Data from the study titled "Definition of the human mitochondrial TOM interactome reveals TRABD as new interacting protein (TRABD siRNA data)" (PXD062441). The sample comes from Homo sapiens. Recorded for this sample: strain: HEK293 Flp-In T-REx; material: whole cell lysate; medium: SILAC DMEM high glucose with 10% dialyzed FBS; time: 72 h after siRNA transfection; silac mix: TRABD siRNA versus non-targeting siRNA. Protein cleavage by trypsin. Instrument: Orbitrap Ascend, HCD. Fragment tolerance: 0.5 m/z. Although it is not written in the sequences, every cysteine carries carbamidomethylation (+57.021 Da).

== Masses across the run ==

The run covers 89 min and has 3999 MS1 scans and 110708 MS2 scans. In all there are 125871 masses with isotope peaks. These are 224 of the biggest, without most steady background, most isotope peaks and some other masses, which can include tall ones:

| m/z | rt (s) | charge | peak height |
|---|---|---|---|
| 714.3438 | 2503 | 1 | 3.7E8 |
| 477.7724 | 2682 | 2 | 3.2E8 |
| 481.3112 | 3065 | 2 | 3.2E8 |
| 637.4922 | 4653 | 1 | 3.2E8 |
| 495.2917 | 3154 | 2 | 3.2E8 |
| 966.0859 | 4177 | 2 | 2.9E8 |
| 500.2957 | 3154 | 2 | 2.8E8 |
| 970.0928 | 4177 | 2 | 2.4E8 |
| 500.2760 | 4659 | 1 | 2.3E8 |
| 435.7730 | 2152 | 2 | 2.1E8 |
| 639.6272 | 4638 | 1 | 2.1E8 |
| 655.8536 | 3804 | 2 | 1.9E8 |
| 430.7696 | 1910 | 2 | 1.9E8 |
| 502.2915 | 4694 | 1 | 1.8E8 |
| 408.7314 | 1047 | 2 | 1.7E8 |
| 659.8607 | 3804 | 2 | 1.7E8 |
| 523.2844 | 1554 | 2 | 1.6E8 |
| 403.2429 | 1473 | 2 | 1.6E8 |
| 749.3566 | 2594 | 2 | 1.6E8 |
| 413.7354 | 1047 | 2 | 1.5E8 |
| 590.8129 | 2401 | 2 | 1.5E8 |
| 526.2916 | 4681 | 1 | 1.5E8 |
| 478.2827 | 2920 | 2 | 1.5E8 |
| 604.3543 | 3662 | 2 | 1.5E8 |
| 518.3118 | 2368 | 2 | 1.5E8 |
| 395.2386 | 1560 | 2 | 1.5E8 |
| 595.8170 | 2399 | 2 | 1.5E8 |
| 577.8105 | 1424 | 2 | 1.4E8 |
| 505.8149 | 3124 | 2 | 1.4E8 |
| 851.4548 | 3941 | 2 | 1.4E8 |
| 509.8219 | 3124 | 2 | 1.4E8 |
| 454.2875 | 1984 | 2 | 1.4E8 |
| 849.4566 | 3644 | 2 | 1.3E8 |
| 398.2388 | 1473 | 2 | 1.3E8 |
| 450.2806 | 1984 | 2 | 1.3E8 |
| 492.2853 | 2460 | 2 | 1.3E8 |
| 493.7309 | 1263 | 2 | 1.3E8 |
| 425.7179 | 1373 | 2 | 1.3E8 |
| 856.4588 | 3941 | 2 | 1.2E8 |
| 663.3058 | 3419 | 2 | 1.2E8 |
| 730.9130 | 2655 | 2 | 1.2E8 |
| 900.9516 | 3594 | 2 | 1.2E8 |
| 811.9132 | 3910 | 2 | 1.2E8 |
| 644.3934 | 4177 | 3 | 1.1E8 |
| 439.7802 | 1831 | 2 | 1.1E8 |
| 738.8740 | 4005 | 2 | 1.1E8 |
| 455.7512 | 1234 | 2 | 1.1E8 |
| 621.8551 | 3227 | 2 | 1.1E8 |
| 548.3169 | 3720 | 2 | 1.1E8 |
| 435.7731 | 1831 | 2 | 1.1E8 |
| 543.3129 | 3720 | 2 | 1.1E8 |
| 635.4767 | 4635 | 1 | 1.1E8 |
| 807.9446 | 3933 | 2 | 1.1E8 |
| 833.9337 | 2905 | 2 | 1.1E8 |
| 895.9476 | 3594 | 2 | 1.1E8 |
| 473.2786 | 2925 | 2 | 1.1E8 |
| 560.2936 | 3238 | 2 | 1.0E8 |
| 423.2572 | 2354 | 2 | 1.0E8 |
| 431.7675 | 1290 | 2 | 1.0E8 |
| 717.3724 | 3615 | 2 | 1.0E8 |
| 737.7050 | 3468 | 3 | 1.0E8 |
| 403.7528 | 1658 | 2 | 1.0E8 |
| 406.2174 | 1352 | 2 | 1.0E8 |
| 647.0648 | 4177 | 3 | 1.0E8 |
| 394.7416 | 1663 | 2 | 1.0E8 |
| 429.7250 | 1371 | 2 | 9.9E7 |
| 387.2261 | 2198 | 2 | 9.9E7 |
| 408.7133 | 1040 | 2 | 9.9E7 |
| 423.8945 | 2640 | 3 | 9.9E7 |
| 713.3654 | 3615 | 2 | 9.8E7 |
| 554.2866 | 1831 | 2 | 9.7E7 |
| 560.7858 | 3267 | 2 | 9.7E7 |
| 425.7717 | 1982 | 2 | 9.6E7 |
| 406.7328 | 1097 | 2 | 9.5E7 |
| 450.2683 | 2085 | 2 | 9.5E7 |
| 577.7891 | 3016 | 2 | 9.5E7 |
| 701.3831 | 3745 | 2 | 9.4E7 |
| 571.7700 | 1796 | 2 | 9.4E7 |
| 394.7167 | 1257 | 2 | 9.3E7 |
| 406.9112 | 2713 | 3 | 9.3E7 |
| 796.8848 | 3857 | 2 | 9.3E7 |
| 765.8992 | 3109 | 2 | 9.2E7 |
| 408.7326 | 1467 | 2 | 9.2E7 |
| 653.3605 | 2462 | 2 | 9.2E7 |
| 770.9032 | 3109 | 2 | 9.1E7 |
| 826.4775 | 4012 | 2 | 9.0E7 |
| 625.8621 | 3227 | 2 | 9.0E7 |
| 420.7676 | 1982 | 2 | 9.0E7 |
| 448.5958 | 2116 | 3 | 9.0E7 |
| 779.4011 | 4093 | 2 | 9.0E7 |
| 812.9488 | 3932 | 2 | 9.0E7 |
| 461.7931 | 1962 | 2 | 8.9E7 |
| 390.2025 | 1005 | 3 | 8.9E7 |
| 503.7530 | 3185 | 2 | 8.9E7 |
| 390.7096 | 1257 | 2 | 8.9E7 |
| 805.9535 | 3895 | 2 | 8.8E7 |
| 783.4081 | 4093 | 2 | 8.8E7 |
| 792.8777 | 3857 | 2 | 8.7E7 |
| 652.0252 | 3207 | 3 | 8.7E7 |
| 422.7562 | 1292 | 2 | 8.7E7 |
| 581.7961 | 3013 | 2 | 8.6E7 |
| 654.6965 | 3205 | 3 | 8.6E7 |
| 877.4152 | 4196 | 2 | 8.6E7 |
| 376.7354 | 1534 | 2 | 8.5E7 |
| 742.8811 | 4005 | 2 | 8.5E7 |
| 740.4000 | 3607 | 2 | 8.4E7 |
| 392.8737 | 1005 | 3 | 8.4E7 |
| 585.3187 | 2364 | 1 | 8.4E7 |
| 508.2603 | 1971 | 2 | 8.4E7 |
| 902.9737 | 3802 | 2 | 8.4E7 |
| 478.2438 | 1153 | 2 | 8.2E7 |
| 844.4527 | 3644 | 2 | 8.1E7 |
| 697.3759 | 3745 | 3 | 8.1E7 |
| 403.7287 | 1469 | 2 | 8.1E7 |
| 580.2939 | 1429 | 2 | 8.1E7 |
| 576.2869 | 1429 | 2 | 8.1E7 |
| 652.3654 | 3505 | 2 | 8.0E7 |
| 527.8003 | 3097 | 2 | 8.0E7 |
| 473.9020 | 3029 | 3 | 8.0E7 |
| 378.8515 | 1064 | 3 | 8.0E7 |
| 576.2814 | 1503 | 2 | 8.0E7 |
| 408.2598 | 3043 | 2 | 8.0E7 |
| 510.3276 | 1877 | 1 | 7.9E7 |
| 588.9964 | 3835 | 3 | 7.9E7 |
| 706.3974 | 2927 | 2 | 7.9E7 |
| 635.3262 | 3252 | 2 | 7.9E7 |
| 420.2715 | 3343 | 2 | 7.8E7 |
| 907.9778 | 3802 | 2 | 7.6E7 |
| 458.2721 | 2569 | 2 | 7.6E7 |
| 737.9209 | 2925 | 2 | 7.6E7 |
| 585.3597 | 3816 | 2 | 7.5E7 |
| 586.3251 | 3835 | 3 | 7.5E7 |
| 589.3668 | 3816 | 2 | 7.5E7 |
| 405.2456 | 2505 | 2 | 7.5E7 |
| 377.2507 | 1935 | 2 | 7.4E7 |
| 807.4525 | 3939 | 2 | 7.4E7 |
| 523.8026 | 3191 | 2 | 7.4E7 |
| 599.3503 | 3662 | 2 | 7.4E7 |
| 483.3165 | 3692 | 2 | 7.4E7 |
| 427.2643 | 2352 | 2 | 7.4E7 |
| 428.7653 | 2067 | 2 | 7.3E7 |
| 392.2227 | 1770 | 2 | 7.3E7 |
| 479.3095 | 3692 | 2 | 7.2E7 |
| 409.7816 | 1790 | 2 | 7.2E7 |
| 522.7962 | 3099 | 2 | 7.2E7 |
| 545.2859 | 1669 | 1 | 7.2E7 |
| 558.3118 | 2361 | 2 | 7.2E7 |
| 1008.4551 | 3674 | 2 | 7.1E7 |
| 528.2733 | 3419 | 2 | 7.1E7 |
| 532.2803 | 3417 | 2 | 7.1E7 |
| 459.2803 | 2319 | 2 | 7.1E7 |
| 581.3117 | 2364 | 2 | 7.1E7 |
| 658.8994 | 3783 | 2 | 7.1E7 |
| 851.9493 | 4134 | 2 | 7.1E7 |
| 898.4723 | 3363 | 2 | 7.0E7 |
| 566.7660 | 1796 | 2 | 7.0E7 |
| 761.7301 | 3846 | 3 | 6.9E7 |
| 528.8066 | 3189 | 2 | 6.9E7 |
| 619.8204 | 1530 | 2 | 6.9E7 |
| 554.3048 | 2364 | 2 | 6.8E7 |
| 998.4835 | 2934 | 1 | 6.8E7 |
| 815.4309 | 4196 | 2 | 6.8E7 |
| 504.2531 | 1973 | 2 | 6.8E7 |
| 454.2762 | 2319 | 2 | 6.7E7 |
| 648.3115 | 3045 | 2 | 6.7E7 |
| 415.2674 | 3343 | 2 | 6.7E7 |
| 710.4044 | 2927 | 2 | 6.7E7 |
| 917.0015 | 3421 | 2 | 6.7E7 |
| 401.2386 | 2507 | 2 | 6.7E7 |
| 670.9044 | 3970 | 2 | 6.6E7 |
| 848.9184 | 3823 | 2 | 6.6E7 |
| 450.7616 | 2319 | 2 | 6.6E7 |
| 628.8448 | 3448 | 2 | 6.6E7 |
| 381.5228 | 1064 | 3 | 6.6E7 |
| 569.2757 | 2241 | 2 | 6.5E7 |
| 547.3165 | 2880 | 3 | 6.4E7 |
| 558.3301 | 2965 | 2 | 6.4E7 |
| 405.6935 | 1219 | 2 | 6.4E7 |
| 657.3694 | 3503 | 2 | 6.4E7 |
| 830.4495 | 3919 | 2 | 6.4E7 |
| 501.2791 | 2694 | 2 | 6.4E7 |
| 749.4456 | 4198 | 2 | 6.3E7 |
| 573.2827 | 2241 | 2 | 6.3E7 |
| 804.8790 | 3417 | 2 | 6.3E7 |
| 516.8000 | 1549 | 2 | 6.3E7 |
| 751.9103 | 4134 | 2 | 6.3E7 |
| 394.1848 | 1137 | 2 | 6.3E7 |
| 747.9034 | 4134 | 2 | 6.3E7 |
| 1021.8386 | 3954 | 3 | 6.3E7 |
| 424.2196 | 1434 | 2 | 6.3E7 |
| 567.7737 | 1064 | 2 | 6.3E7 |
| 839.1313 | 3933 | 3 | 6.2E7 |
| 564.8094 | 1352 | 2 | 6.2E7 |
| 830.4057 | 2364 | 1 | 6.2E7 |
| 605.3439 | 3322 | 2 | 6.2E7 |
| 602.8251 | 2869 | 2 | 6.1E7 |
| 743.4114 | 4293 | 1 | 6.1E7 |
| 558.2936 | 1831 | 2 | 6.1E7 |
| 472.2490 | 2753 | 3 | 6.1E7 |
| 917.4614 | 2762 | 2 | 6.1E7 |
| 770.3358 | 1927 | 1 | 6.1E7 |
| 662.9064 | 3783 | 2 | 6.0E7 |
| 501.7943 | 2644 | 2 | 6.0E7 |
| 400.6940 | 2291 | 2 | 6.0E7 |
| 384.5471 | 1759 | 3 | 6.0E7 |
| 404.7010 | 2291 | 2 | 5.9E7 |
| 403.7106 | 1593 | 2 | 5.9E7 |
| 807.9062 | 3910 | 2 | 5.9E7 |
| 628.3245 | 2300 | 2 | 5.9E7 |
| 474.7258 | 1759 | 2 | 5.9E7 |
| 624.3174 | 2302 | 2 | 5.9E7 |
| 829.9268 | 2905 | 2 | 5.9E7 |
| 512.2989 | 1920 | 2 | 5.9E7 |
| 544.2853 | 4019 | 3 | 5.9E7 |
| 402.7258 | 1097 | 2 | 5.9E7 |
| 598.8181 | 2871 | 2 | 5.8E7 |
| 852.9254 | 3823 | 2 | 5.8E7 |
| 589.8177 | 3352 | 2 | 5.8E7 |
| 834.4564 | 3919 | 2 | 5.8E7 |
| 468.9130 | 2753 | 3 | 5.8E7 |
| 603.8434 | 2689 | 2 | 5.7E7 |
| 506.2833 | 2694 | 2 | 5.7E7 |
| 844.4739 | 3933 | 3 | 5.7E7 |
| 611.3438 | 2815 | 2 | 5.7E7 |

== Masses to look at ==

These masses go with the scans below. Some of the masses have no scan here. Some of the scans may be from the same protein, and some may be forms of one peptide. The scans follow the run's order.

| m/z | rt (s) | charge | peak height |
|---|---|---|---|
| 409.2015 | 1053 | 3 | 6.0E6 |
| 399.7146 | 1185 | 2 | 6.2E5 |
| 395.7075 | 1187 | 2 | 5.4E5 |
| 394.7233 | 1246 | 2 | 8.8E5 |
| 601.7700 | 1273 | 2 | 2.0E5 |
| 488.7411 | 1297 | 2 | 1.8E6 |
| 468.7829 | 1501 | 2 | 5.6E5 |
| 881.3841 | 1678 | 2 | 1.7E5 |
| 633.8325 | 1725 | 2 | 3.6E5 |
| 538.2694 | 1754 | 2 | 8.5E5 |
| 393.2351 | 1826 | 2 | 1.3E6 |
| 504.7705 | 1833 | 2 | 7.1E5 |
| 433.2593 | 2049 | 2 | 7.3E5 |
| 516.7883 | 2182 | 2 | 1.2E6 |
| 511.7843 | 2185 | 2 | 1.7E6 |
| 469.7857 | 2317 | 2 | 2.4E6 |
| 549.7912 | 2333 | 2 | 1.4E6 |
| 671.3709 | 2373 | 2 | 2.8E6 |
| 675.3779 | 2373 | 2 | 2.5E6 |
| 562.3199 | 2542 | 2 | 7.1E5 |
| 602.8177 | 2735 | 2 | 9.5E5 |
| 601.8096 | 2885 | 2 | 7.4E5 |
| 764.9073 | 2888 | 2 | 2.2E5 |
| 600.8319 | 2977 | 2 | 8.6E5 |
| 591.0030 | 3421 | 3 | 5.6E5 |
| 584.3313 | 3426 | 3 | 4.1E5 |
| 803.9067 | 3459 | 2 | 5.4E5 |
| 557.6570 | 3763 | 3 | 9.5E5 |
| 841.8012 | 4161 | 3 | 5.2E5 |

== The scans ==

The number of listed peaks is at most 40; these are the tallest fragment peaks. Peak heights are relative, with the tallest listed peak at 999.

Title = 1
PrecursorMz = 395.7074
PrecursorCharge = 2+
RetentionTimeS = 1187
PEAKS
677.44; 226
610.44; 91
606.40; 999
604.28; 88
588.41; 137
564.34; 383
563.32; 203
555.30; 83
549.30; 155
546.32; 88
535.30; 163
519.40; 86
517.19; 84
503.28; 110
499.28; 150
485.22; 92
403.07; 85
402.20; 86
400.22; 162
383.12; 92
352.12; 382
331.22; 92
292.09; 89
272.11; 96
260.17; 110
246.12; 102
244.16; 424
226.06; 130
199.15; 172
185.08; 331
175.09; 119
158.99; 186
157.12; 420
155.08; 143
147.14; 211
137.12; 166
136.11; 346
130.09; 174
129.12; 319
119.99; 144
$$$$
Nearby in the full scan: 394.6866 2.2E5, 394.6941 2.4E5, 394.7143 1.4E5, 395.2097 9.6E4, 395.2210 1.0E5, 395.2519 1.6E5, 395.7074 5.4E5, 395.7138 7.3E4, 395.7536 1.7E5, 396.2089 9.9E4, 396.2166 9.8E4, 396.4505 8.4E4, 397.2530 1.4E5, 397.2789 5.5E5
Assignment: SPGFASPK - very strong
Protein: Nuclear pore complex protein Nup153 (NUP153, P49790)
Explained peaks:
- 606.40: y6
- 244.16: y2
- 157.12: a2
- 352.12: y7^2
- 185.08: b2
- 129.12: y1-18
- 147.14: y1
- 549.30: y5
- 119.99: imm F
- 226.06: y2-18
- 331.22: y3
- 402.20: y4

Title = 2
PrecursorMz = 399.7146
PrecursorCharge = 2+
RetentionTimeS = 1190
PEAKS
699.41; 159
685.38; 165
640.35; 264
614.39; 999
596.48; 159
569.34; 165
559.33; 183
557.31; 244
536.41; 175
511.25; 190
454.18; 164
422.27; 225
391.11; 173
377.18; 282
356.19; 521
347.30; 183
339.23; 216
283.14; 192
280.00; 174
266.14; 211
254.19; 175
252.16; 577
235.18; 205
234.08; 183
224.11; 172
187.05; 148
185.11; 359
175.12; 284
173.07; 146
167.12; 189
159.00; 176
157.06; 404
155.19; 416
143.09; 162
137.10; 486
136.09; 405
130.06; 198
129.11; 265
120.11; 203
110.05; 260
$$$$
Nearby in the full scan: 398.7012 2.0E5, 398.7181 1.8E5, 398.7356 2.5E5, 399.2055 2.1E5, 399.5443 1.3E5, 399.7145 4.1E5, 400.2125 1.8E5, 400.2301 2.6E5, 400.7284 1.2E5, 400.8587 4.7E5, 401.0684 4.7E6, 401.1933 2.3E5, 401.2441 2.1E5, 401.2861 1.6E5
Against scan 1, this peptide measures about 8.01 Da heavier. The peaks in common include scan 1's b2. Moved by the same mass: that scan's y1 to 155.19, y2 to 252.16, y3 to 339.23, y5 to 557.31, y6 to 614.39.
Assignment: SPGFASPK(+8) - very strong
Protein: Nuclear pore complex protein Nup153 (NUP153, P49790)
Explained peaks:
- 614.39: y6
- 252.16: y2
- 356.19: y7^2
- 137.10: y1-18
- 155.19: y1
- 157.06: a2
- 185.11: b2
- 557.31: y5
- 339.23: y3
- 235.18: y2-17
- 120.11: imm F
- 167.12: b2-18
- 224.11: b3-18

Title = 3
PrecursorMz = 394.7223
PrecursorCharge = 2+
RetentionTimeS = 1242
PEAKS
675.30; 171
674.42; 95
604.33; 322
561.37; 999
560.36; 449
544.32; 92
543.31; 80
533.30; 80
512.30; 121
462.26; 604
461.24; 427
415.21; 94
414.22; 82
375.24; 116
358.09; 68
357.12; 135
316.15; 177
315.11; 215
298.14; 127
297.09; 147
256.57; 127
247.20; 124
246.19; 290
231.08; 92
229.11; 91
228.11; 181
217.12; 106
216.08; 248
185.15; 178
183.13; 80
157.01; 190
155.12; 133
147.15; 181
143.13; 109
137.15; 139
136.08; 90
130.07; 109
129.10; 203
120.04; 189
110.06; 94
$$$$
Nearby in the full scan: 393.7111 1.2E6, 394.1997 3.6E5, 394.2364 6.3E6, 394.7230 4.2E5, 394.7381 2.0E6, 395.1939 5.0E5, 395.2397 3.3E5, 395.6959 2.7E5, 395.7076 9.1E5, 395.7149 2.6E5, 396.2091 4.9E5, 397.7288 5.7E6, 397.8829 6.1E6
Assignment: ALASSGFK(+8) - very weak or NLMALAR - very weak
Another sequence also explains some of the peaks.
Protein: Interferon regulatory factor 2-binding protein 1 (IRF2BP1, Q8IU81), if the peptide is right
Explained peaks, assuming the first:
- 604.33: y6
- 157.01: a2
- 120.04: imm F
- 228.11: a3
- 185.15: b2
- 137.15: y1-18
- 155.12: y1
- 533.30: y5

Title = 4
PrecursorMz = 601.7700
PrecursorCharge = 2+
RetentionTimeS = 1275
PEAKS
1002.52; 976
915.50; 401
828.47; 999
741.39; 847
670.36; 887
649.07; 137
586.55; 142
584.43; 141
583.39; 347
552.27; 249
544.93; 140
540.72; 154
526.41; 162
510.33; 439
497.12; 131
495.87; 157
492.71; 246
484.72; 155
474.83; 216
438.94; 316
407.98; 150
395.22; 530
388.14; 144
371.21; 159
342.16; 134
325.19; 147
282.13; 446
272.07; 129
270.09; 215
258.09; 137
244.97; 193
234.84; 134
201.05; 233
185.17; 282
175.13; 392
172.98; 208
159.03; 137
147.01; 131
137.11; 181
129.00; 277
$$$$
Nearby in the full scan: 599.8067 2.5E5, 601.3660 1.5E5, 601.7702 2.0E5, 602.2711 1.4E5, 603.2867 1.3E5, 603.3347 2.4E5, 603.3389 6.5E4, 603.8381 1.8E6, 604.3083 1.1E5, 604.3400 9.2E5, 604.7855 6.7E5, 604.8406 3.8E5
Assignment: EASSSACDLPR(+10) - very strong
Protein: 2-aminoethanethiol dioxygenase (ADO, Q96SZ5)
Explained peaks:
- 828.47: y7
- 1002.52: y9
- 670.36: y5
- 741.39: y6
- 395.22: y3
- 282.13: y2
- 510.33: y4
- 915.50: y8
- 185.17: y1
- 201.05: b2
- 270.09: b3-18
- 172.98: a2
- 371.21: y6^2

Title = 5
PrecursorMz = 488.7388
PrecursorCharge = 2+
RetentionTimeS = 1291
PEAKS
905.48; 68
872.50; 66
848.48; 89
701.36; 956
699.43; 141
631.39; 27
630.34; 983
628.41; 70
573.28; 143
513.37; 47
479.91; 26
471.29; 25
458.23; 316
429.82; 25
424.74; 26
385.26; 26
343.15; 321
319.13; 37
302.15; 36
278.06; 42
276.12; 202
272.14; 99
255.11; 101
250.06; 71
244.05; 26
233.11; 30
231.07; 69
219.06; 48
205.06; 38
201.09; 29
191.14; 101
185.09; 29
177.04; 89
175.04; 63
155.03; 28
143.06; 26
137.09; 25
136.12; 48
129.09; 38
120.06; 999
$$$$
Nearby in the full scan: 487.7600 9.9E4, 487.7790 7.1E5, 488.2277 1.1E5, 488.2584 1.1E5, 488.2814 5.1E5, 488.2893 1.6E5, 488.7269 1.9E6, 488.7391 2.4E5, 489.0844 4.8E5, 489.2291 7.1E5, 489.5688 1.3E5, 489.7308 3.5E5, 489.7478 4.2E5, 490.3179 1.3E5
Assignment: NYADQISR(+10) - strong
Protein: C-Jun-amino-terminal kinase-interacting protein 4 (SPAG9, O60271) (or a close relative)
Explained peaks:
- 699.43: y6
- 255.11: y2-17
- 272.14: y2
- 628.41: y5
- 136.12: imm Y
- 513.37: y4
- 278.06: b2
- 185.09: y1
- 385.26: y3
- 479.91: prec-18^2

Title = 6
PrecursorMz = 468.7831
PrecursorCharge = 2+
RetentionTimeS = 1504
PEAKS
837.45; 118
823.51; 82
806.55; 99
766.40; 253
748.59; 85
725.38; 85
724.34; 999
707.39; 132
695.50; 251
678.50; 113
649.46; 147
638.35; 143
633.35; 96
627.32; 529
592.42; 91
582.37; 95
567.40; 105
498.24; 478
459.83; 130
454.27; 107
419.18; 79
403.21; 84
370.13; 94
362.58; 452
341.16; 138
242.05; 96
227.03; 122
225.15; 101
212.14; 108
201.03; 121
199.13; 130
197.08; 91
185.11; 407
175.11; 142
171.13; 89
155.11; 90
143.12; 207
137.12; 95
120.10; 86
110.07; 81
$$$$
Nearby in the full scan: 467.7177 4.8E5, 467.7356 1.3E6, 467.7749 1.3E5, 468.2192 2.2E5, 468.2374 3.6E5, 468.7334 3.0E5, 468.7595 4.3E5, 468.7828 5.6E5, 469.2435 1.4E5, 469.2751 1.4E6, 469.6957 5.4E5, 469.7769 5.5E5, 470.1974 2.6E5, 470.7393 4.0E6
Assignment: IQQIIEGK(+8) - very strong
Protein: Dynamin-like GTPase OPA1, mitochondrial (OPA1, O60313)
Explained peaks:
- 695.50: y6
- 341.16: y3
- 707.39: b6-18
- 459.83: prec-18^2
- 212.14: y2
- 454.27: y4
- 567.40: y5
- 225.15: b2-17
- 242.05: b2
- 137.12: y1-18
- 370.13: b3
- 155.11: y1
- 823.51: y7

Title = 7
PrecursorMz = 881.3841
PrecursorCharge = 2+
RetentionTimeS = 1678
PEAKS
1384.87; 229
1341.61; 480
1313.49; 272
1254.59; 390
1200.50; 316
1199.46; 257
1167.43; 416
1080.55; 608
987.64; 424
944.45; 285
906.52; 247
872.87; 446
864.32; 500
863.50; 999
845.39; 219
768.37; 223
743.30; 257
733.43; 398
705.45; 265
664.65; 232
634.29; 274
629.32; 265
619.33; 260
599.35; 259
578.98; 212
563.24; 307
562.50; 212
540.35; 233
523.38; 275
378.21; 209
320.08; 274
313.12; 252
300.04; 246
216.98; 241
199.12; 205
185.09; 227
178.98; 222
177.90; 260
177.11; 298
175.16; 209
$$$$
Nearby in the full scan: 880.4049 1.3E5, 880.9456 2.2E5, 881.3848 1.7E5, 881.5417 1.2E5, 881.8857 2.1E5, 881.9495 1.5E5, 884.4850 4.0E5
Assignment: GFDTSSSSSNSAASSSFK(+8) - very strong
Protein: Nuclear pore complex protein Nup153 (NUP153, P49790)
Explained peaks:
- 1080.55: y11
- 1341.61: y14
- 1167.43: y12
- 1254.59: y13
- 563.24: y5
- 177.11: a2
- 320.08: b3
- 634.29: y6
- 705.45: y7
- 1199.46: b13
- 906.52: y9

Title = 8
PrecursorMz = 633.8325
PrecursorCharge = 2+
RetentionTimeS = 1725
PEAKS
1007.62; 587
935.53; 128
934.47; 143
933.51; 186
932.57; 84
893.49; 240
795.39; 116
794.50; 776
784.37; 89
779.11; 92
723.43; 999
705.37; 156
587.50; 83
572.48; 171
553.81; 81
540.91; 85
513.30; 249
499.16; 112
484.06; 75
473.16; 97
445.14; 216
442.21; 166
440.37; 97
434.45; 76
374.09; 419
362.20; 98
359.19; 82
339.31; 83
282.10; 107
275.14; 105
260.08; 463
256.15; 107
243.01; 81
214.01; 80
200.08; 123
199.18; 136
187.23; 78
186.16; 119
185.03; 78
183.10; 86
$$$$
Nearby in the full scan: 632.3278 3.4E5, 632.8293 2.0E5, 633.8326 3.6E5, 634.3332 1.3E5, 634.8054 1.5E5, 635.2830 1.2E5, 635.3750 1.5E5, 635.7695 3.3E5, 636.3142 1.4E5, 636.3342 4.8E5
Assignment: VCNVAPIAGETK(+8) - very strong
Protein: Nucleolar GTP-binding protein 2 (GNL2, Q13823)
Explained peaks:
- 723.43: y7
- 794.50: y8
- 1007.62: y10
- 260.08: b2
- 374.09: b3
- 513.30: y5
- 893.49: y9
- 445.14: a4
- 442.21: y4
- 705.37: y7-18
- 795.39: y8 isotope
- 256.15: y2
- 362.20: y7^2
- 473.16: b4

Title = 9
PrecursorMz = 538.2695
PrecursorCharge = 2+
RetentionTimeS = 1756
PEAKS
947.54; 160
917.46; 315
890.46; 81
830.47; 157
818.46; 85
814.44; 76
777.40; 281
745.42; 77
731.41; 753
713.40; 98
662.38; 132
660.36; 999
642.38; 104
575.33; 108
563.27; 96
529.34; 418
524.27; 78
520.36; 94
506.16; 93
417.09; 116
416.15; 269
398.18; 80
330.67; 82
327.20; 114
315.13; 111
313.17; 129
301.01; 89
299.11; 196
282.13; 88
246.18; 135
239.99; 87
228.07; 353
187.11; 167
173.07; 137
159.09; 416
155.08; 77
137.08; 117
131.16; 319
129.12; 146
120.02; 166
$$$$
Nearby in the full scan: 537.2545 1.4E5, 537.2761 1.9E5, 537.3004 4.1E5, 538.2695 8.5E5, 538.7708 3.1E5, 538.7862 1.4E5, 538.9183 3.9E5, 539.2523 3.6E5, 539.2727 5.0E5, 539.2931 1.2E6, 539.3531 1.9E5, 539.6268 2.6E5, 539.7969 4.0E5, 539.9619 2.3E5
Assignment: SASVAPFTCK(+8) - very strong
Protein: Nuclear pore complex protein Nup153 (NUP153, P49790)
Explained peaks:
- 660.36: y5
- 731.41: y6
- 529.34: prec-18^2
- 159.09: b2
- 228.07: b3-18
- 131.16: a2
- 917.46: y8
- 416.15: y3 or b5
- 120.02: imm F
- 830.47: y7
- 246.18: b3
- 137.08: y1-18
- 327.20: b4-18
- 315.13: y2
- 642.38: b7-18 or y5-18
- 713.40: y6-18
- 563.27: y4
- 330.67: y5^2
- 398.18: b5-18 or y3-18
- 155.08: y1

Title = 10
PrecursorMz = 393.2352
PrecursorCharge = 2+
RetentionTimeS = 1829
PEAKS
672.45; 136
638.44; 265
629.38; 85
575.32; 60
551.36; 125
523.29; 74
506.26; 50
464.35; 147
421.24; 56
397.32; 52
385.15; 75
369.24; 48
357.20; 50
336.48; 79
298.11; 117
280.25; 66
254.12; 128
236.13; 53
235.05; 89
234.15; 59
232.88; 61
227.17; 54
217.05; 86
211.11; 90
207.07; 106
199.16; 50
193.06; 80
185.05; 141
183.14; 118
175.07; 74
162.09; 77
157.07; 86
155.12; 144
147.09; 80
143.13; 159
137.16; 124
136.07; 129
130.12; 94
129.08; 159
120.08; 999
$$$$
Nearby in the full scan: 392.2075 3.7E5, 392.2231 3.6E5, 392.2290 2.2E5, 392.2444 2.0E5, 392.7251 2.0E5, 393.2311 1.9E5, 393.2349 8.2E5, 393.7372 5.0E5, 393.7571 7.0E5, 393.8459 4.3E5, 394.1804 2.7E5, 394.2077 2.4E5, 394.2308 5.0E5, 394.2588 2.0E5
Assignment: FSSPIVK(+8) - very strong
Protein: Nuclear pore complex protein Nup153 (NUP153, P49790)
Explained peaks:
- 638.44: y6
- 464.35: y4
- 155.12: y1
- 254.12: y2
- 551.36: y5
- 207.07: a2
- 235.05: b2
- 217.05: b2-18
- 232.88: y4^2

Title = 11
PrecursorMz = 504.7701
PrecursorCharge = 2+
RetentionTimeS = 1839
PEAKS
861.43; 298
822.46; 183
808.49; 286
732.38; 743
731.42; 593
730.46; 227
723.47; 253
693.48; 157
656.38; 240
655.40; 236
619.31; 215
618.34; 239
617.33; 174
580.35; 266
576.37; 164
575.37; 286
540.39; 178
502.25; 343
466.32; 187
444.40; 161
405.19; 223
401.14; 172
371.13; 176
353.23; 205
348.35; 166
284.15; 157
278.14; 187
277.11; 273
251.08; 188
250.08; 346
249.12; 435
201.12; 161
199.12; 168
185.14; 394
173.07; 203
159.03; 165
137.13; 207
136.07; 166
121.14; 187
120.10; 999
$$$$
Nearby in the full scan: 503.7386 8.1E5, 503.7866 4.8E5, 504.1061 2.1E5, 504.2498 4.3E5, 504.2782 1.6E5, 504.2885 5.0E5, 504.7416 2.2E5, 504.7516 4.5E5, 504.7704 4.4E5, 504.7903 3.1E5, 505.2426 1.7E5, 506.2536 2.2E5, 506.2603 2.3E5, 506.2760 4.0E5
Assignment: AEDLNIAPR(+10) - very strong
Protein: 2-aminoethanethiol dioxygenase (ADO, Q96SZ5)
Explained peaks:
- 185.14: y1
- 808.49: y7
- 580.35: y5
- 656.38: b6
- 353.23: y3
- 173.07: a2
- 466.32: y4
- 201.12: b2
- 693.48: y6

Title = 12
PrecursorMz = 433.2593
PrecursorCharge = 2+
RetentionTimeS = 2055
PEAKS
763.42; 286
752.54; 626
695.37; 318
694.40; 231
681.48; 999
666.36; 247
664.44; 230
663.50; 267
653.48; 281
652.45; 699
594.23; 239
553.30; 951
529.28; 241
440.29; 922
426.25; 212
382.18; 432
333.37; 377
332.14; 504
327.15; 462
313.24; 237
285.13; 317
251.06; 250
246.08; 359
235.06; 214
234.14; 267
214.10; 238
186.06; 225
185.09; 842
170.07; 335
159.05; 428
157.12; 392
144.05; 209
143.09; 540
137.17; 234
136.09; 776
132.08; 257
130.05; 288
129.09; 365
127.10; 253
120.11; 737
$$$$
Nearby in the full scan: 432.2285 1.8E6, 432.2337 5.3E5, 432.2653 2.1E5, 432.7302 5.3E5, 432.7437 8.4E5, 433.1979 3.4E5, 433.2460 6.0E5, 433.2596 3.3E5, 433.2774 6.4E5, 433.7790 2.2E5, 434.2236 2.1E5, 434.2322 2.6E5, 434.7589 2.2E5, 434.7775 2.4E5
Assignment: unassigned

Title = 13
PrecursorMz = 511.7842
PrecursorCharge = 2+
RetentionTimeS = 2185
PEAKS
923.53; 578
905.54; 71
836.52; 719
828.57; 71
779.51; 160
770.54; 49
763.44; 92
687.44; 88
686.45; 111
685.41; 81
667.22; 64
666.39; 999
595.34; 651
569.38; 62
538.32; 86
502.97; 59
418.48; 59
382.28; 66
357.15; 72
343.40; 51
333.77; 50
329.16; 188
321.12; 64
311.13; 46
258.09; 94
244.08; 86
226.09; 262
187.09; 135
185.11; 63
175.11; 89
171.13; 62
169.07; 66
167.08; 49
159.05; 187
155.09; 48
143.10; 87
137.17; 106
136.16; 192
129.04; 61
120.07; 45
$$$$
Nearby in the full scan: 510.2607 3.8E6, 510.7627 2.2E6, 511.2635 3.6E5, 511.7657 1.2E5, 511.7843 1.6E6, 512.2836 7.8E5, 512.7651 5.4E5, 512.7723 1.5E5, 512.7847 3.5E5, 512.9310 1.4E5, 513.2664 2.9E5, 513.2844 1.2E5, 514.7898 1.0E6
Assignment: VSGLAGSIYR - very strong
Protein: C-Jun-amino-terminal kinase-interacting protein 4 (SPAG9, O60271) (or a close relative)
Explained peaks:
- 666.39: y6
- 836.52: y8
- 595.34: y5
- 923.53: y9
- 226.09: b3-18
- 136.16: imm Y
- 329.16: a4
- 159.05: a2
- 779.51: y7
- 187.09: b2
- 175.11: y1
- 244.08: b3
- 538.32: y4
- 685.41: b8
- 357.15: b4
- 905.54: y9-18
- 169.07: b2-18
- 667.22: y6 isotope
- 321.12: y2-17
- 502.97: prec-18^2
- 333.77: y6^2

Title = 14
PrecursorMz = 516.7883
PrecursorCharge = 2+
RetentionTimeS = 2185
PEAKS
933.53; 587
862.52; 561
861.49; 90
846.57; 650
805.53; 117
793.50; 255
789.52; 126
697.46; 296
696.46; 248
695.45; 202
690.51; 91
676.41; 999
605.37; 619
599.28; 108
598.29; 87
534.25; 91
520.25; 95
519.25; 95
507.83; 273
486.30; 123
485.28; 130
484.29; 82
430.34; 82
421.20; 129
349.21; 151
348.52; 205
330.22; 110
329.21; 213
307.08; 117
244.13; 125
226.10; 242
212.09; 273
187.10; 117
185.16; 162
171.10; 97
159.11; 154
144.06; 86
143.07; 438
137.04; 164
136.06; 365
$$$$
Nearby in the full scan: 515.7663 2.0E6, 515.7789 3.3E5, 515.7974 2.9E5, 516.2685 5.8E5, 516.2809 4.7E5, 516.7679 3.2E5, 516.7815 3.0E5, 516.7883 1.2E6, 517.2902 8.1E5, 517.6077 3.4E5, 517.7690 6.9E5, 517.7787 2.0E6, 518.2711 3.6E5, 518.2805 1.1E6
Relative to scan 13, this peptide measures about 10.01 Da heavier. Recurring here: that scan's b2 and b3. Moved by the same mass: that scan's y1 to 185.16, y5 to 605.37, y6 to 676.41, y7 to 789.52, y8 to 846.57.
Assignment: VSGLAGSIYR(+10) - very strong
Protein: C-Jun-amino-terminal kinase-interacting protein 4 (SPAG9, O60271) (or a close relative)
Explained peaks:
- 676.41: y6
- 846.57: y8
- 605.37: y5
- 933.53: y9
- 136.06: imm Y
- 507.83: prec-18^2
- 226.10: b3-18
- 329.21: a4
- 185.16: y1
- 159.11: a2
- 485.28: b6
- 789.52: y7
- 244.13: b3
- 187.10: b2

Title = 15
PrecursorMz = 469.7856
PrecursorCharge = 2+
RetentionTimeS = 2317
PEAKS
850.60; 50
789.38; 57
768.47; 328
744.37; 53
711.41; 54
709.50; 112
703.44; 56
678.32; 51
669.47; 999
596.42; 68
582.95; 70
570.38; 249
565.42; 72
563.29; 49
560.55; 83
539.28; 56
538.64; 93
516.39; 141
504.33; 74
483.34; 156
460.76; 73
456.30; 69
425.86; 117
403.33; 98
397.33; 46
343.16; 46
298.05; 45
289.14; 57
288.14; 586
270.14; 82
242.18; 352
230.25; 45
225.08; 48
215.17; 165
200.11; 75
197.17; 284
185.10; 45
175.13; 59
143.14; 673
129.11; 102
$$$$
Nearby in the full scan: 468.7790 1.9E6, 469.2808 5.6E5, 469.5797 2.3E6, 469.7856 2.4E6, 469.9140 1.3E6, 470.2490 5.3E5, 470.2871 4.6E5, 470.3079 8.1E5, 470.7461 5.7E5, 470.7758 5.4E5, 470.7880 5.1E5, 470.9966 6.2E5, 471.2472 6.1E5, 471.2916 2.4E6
Assignment: TQLLGQLR(+10) - strong
Protein: 3'-5' RNA helicase YTHDC2 (YTHDC2, Q9H6S0)
Explained peaks:
- 242.18: y4^2
- 483.34: y4
- 709.50: y6
- 456.30: b4
- 596.42: y5
- 343.16: b3
- 230.25: b2
- 185.10: y1

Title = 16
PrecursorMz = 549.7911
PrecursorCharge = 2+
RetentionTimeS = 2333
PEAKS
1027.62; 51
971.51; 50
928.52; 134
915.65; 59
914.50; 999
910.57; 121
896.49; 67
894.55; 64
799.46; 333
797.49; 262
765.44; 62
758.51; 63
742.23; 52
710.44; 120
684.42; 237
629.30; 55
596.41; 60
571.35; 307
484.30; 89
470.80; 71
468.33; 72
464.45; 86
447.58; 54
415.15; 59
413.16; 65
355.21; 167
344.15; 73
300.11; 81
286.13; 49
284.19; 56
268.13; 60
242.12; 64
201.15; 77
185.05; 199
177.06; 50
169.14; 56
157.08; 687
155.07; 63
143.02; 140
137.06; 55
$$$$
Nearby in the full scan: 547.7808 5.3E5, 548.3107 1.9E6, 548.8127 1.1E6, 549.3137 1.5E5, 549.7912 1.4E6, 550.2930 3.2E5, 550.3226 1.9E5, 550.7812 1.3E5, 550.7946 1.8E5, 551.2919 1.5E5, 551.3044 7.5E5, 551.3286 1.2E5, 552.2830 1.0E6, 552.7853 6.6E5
Assignment: ALDDISESIK(+8) - very strong
Protein: Oligoribonuclease, mitochondrial (REXO2, Q9Y3B8)
Explained peaks:
- 914.50: y8
- 157.08: a2
- 799.46: y7
- 571.35: y5
- 684.42: y6
- 185.05: b2
- 355.21: y3
- 484.30: y4
- 300.11: b3
- 896.49: y8-18
- 155.07: y1
- 268.13: y2
- 915.65: y8 isotope
- 415.15: b4
- 137.06: y1-18
- 1027.62: y9
- 286.13: y5^2

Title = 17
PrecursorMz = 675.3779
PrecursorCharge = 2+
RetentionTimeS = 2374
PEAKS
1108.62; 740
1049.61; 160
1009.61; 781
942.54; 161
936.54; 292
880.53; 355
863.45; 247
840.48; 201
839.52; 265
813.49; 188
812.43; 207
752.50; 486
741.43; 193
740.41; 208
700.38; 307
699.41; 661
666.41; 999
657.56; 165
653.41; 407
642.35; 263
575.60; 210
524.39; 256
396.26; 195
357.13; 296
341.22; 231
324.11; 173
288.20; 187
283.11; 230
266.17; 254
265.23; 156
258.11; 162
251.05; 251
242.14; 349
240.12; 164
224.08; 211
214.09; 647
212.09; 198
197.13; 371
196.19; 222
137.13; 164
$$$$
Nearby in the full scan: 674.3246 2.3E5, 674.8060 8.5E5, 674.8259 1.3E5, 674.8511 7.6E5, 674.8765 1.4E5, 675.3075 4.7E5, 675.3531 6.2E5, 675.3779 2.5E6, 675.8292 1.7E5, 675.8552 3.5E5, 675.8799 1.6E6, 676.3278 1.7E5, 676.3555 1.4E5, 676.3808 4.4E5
Assignment: QLVEQVEQIQK(+8) - very strong
Protein: Transmembrane emp24 domain-containing protein 9 (TMED9, Q9BVK6)
Explained peaks:
- 666.41: prec-18^2
- 1009.61: y8
- 1108.62: y9
- 214.09: a2
- 752.50: y6
- 653.41: y5
- 880.53: y7
- 242.14: b2
- 936.54: b8-18
- 524.39: y4
- 266.17: y2-17
- 863.45: y7-17
- 341.22: b3
- 283.11: y2
- 224.08: b2-18
- 396.26: y3
- 324.11: b3-17
- 137.13: y1-18
- 1049.61: b9-18
- 265.23: y2-18

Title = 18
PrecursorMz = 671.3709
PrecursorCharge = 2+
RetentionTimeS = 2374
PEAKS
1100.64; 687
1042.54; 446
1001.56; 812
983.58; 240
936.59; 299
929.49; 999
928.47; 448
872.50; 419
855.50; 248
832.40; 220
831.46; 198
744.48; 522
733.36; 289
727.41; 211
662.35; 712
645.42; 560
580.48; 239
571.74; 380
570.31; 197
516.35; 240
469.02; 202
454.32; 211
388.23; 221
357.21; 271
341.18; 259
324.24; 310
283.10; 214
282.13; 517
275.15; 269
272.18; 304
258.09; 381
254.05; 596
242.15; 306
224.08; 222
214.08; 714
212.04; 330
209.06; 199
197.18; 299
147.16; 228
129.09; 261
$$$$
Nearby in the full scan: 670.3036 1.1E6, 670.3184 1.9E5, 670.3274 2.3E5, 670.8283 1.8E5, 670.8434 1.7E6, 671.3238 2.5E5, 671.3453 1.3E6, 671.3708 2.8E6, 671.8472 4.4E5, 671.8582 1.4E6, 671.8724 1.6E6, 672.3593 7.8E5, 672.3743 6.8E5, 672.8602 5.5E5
Relative to scan 17, the neutral mass is about 8.01 Da lighter. The peaks in common include scan 17's b2 and b3. Moved by the same mass: scan 17's y2 to 275.15, y3 to 388.23, y4 to 516.35, y5 to 645.42, y6 to 744.48.
Assignment: QLVEQVEQIQK - very strong
Protein: Transmembrane emp24 domain-containing protein 9 (TMED9, Q9BVK6)
Explained peaks:
- 1001.56: y8
- 214.08: a2
- 662.35: prec-18^2
- 1100.64: y9
- 645.42: y5
- 744.48: y6
- 872.50: y7
- 324.24: b3-17
- 242.15: b2
- 936.59: b8-18
- 275.15: y2
- 129.09: y1-18
- 341.18: b3
- 855.50: y7-17
- 516.35: y4
- 983.58: y8-18
- 580.48: b5-18
- 147.16: y1
- 224.08: b2-18
- 388.23: y3
- 727.41: y6-17
- 570.31: a5

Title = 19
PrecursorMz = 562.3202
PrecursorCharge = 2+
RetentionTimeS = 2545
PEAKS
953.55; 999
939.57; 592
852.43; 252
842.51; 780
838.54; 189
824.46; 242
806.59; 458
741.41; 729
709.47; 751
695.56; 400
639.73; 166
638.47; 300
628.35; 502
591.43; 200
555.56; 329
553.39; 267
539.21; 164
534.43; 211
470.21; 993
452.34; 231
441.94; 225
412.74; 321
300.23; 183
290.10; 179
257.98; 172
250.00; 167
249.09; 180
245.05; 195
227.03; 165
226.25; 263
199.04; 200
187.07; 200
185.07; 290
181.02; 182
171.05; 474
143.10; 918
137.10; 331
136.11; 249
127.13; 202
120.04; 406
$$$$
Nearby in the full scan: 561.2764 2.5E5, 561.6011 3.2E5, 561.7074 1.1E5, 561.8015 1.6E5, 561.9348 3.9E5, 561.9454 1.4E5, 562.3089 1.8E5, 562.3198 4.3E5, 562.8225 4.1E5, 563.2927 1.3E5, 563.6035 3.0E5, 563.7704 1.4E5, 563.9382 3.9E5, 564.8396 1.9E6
Assignment: LAPTLSQLDR(+10) - very strong
Protein: Activating signal cointegrator 1 complex subunit 2 (ASCC2, Q9H1I8)
Explained peaks:
- 470.21: y8^2
- 842.51: y7
- 741.41: y6
- 939.57: y8
- 628.35: y5
- 185.07: y1 or b2
- 553.39: prec-18^2
- 824.46: b8
- 300.23: y2

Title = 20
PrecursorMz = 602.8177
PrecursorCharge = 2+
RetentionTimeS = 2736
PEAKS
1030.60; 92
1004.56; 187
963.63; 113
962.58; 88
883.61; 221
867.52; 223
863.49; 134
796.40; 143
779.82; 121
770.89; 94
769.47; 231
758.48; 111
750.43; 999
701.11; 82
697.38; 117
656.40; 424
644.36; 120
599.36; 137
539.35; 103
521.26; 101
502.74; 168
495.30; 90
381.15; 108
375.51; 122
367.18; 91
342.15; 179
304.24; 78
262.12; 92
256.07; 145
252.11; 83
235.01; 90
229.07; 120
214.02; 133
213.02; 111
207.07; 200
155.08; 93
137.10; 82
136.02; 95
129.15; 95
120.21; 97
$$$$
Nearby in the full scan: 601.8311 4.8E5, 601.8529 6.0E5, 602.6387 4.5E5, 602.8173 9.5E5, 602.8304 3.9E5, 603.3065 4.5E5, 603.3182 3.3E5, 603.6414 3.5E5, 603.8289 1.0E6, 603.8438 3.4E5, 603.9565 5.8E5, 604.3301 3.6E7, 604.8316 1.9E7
Assignment: SSFNLGTIETK(+8) - very strong
Protein: Nuclear pore complex protein Nup153 (NUP153, P49790)
Explained peaks:
- 656.40: y6
- 769.47: y7
- 883.61: y8
- 256.07: y2
- 599.36: y5
- 521.26: a5
- 120.21: imm F
- 155.08: y1
- 1030.60: y9
- 367.18: y3-18
- 304.24: b3-18

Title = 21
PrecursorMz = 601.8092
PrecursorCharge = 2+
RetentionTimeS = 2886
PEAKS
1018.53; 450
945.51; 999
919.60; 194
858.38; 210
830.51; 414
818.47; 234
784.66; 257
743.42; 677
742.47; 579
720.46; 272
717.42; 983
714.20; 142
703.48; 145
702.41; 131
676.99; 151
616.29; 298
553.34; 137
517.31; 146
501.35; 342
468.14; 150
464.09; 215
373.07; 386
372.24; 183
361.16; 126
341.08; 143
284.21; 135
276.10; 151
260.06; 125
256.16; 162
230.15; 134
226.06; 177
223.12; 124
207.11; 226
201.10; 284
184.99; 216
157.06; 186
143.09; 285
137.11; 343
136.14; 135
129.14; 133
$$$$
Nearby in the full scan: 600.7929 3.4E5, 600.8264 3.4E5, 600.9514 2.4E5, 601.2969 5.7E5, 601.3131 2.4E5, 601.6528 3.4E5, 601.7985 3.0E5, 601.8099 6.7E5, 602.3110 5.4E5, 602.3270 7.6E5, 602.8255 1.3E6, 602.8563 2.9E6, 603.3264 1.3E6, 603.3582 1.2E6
Assignment: SGIDITDFQAK(+8) - very strong
Protein: Nuclear pore complex protein Nup153 (NUP153, P49790)
Explained peaks:
- 945.51: y8
- 717.42: y6
- 830.51: y7
- 373.07: b4
- 137.11: y1-18
- 501.35: y4
- 616.29: y5
- 226.06: y2
- 230.15: a3
- 702.41: b7

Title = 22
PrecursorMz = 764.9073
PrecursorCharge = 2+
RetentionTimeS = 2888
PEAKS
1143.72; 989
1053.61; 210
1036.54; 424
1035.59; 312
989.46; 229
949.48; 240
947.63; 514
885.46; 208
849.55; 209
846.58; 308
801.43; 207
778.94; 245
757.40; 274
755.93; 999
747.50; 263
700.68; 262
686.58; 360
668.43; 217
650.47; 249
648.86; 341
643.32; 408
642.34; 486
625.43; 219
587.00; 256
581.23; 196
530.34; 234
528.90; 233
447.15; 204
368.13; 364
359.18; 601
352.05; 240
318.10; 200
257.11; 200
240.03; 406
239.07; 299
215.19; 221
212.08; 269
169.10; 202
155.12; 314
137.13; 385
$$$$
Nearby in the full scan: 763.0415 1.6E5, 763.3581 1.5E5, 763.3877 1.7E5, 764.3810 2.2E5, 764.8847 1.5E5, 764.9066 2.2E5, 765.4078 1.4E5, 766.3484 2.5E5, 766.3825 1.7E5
Assignment: QQEPVTSTSLVFGK(+8) - very strong
Protein: Nuclear pore complex protein Nup153 (NUP153, P49790)
Explained peaks:
- 755.93: prec-18^2
- 1143.72: y11
- 359.18: y3
- 947.63: y9
- 240.03: b2-17
- 137.13: y1-18
- 368.13: b3-18
- 155.12: y1
- 846.58: y8
- 239.07: b2-18
- 212.08: y2
- 1053.61: b10-18
- 257.11: b2

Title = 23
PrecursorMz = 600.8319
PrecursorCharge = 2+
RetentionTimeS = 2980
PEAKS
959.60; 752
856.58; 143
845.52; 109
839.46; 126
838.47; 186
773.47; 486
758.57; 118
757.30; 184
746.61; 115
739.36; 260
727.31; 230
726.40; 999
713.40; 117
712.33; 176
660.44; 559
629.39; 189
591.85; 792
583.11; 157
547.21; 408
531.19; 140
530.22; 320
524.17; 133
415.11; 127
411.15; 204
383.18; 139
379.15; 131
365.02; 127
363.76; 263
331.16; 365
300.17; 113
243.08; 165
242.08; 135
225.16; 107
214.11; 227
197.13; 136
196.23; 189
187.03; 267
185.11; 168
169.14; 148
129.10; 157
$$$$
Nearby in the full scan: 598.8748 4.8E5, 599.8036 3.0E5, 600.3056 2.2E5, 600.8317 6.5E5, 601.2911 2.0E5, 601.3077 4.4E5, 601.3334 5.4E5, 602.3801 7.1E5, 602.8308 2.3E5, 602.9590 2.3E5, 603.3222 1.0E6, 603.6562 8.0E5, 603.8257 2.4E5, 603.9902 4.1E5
Assignment: QLGELLTDGVR - very strong
Protein: Interferon regulatory factor 2-binding protein 1 (IRF2BP1, Q8IU81)
Explained peaks:
- 591.85: prec-18^2
- 959.60: y9
- 660.44: y6
- 773.47: y7
- 547.21: y5
- 331.16: y3
- 530.22: y5-17
- 214.11: a2
- 411.15: b4-17
- 531.19: y5-17 isotope
- 242.08: b2
- 524.17: b5-17
- 225.16: b2-17

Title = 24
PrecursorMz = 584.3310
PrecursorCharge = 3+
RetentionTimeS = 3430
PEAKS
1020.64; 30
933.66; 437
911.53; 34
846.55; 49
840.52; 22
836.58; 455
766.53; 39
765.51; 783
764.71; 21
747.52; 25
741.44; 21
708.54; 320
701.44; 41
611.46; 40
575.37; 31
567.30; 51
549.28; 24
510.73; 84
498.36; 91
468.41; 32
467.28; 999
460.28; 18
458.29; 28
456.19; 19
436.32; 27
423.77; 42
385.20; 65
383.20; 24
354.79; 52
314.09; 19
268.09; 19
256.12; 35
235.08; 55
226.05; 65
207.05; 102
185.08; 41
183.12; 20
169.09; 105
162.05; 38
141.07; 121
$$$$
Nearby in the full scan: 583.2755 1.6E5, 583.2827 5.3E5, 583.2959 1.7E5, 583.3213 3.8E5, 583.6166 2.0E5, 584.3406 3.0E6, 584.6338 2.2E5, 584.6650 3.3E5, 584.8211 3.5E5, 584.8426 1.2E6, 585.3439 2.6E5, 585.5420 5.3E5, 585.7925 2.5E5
Assignment: RIPSIVSSPLNSPLDR - strong
Protein: Nuclear pore complex protein Nup153 (NUP153, P49790)
Explained peaks:
- 385.20: y3-18
- 567.30: b5
- 701.44: y6
- 911.53: y8
- 436.32: b4-18
- 549.28: b5-18
- 840.52: b8
- 741.44: y14^2

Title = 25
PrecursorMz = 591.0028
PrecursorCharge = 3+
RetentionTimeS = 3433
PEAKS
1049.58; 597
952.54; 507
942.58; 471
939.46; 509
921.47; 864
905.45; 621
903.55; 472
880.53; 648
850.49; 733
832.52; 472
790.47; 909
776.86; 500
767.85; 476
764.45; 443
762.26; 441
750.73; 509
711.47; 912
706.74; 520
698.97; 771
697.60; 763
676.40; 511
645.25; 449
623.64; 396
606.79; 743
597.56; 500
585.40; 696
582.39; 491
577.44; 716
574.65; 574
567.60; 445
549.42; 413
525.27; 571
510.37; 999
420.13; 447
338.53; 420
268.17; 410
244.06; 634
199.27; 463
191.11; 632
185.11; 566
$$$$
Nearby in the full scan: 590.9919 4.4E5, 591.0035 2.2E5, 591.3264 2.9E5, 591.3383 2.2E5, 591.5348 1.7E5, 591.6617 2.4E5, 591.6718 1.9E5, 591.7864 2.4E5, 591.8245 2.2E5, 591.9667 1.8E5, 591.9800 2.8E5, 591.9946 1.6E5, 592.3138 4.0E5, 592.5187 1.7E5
Assignment: R(+10)IPSIVSSPLNSPLDR(+10) - very strong
Protein: Nuclear pore complex protein Nup153 (NUP153, P49790)
Explained peaks:
- 510.37: y4
- 711.47: y6
- 921.47: y8
- 850.49: b8
- 577.44: b5
- 585.40: prec-18^3
- 185.11: y1
- 676.40: b6
- 597.56: y5 or y11^2

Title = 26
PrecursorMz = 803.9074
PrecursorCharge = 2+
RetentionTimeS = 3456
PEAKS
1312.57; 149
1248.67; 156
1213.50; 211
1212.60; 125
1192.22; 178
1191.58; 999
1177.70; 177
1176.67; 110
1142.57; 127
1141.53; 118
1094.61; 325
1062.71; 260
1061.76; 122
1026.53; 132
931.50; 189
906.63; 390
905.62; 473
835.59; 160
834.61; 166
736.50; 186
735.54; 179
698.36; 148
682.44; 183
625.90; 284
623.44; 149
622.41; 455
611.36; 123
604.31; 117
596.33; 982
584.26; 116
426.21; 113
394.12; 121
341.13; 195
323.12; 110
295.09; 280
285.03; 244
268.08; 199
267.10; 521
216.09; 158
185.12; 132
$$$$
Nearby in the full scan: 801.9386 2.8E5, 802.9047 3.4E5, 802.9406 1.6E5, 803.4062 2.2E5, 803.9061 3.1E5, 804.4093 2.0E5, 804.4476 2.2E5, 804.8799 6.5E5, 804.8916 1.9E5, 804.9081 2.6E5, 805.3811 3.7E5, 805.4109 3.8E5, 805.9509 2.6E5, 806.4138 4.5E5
Assignment: NTSLPPLWSPEAER(+10) - strong
Protein: Nuclear pore complex protein Nup153 (NUP153, P49790)
Explained peaks:
- 1191.58: y10
- 596.33: y10^2
- 1094.61: y9
- 285.03: b3-18
- 216.09: b2
- 698.36: y6
- 185.12: y1
- 611.36: y5

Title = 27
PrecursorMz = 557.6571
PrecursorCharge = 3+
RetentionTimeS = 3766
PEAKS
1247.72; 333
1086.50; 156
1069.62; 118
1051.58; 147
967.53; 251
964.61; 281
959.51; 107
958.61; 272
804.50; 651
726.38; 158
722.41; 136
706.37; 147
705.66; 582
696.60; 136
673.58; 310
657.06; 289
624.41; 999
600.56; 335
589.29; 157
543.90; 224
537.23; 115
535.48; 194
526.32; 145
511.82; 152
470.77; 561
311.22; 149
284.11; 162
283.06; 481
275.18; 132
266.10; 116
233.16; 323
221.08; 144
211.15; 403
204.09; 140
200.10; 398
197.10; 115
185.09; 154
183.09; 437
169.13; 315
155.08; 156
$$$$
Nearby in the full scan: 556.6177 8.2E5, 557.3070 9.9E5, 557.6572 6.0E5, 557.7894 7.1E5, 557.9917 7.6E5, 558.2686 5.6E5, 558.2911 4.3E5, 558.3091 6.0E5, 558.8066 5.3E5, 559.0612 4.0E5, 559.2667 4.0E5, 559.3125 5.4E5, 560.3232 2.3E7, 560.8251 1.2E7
Assignment: NLPVPVYLR(+10)PLDEK(+8) - very strong
Protein: C-Jun-amino-terminal kinase-interacting protein 4 (SPAG9, O60271)
Explained peaks:
- 624.41: y10^2
- 211.15: b2-17
- 200.10: a2
- 1247.72: y10
- 673.58: y11^2
- 155.08: y1
- 1051.58: y8
- 526.32: y8^2
- 722.41: y12^2
- 266.10: y2-18

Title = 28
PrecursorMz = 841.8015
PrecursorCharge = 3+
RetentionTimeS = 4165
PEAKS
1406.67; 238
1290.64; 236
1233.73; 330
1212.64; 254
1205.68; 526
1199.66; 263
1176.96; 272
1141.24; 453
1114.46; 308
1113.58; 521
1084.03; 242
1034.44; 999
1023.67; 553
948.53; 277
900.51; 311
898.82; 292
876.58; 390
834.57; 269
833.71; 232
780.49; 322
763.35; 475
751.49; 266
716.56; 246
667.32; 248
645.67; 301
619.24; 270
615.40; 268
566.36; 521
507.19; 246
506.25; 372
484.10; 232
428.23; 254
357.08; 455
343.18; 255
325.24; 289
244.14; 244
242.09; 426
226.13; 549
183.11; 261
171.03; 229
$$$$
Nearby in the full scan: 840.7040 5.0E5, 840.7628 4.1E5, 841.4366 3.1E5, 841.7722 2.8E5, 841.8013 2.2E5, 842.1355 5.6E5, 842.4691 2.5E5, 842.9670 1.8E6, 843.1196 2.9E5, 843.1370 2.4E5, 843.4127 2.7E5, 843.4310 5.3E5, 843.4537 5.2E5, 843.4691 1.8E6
Assignment: ER(+10)PISLGIFPLPAGDGLLTPDAQK(+8) - strong
Protein: C-Jun-amino-terminal kinase-interacting protein 4 (SPAG9, O60271)
Explained peaks:
- 1023.67: b9
- 566.36: y5
- 763.35: b7
- 876.58: b8
- 506.25: b4
- 1233.73: b11
- 780.49: y7
- 645.67: y13^2
- 667.32: y6
- 1290.64: y13

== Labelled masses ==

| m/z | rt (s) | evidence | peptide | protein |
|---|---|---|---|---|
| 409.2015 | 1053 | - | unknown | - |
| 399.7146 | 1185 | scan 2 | SPGFASPK(+8) | NUP153 |
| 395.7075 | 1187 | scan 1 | SPGFASPK | NUP153 |
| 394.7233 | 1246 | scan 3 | ALASSGFK(+8) (only a guess) | IRF2BP1, if the peptide is right |
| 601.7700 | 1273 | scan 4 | EASSSACDLPR(+10) | ADO |
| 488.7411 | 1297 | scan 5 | NYADQISR(+10) | SPAG9 (or a close relative) |
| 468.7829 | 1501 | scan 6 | IQQIIEGK(+8) | OPA1 |
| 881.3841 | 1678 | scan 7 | GFDTSSSSSNSAASSSFK(+8) | NUP153 |
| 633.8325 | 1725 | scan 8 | VCNVAPIAGETK(+8) | GNL2 |
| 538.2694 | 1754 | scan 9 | SASVAPFTCK(+8) | NUP153 |
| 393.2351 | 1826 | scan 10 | FSSPIVK(+8) | NUP153 |
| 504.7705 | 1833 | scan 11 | AEDLNIAPR(+10) | ADO |
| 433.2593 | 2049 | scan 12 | unknown | - |
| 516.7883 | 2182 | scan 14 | VSGLAGSIYR(+10) | SPAG9 (or a close relative) |
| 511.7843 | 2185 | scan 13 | VSGLAGSIYR | SPAG9 (or a close relative) |
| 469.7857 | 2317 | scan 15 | TQLLGQLR(+10) | YTHDC2 |
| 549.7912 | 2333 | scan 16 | ALDDISESIK(+8) | REXO2 |
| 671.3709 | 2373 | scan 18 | QLVEQVEQIQK | TMED9 |
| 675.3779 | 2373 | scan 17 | QLVEQVEQIQK(+8) | TMED9 |
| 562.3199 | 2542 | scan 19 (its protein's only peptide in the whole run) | LAPTLSQLDR(+10) | ASCC2 (rests on one peptide) |
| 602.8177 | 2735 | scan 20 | SSFNLGTIETK(+8) | NUP153 |
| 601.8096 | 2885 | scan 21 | SGIDITDFQAK(+8) | NUP153 |
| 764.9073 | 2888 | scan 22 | QQEPVTSTSLVFGK(+8) | NUP153 |
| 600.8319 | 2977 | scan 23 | QLGELLTDGVR | IRF2BP1 |
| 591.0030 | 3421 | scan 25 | R(+10)IPSIVSSPLNSPLDR(+10) | NUP153 |
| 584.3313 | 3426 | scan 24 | RIPSIVSSPLNSPLDR | NUP153 |
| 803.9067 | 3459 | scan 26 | NTSLPPLWSPEAER(+10) | NUP153 |
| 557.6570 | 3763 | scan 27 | NLPVPVYLR(+10)PLDEK(+8) | SPAG9 |
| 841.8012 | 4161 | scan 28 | ER(+10)PISLGIFPLPAGDGLLTPDAQK(+8) | SPAG9 |

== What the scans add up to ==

- Scans 1, 2, 7, 9, 10, 20, 21, 22, 24, 25 and 26: 9 peptides of Nuclear pore complex protein Nup153 (NUP153, P49790). These scans cover residues 201-214, 327-353, 527-533, 614-621, 887-904, 1046-1066 and 1107-1120 of its 1475 residues.
- Scans 4 and 11: 2 peptides of 2-aminoethanethiol dioxygenase (ADO, Q96SZ5). These scans cover residues 63-71 and 233-243 of its 270 residues.
- Scans 5, 13, 14, 27 and 28: 4 peptides of C-Jun-amino-terminal kinase-interacting protein 4 (SPAG9, O60271). These scans cover residues 24-33, 137-144, 199-222 and 668-681 of its 1321 residues. 2 of the peptides could also come from a close relative.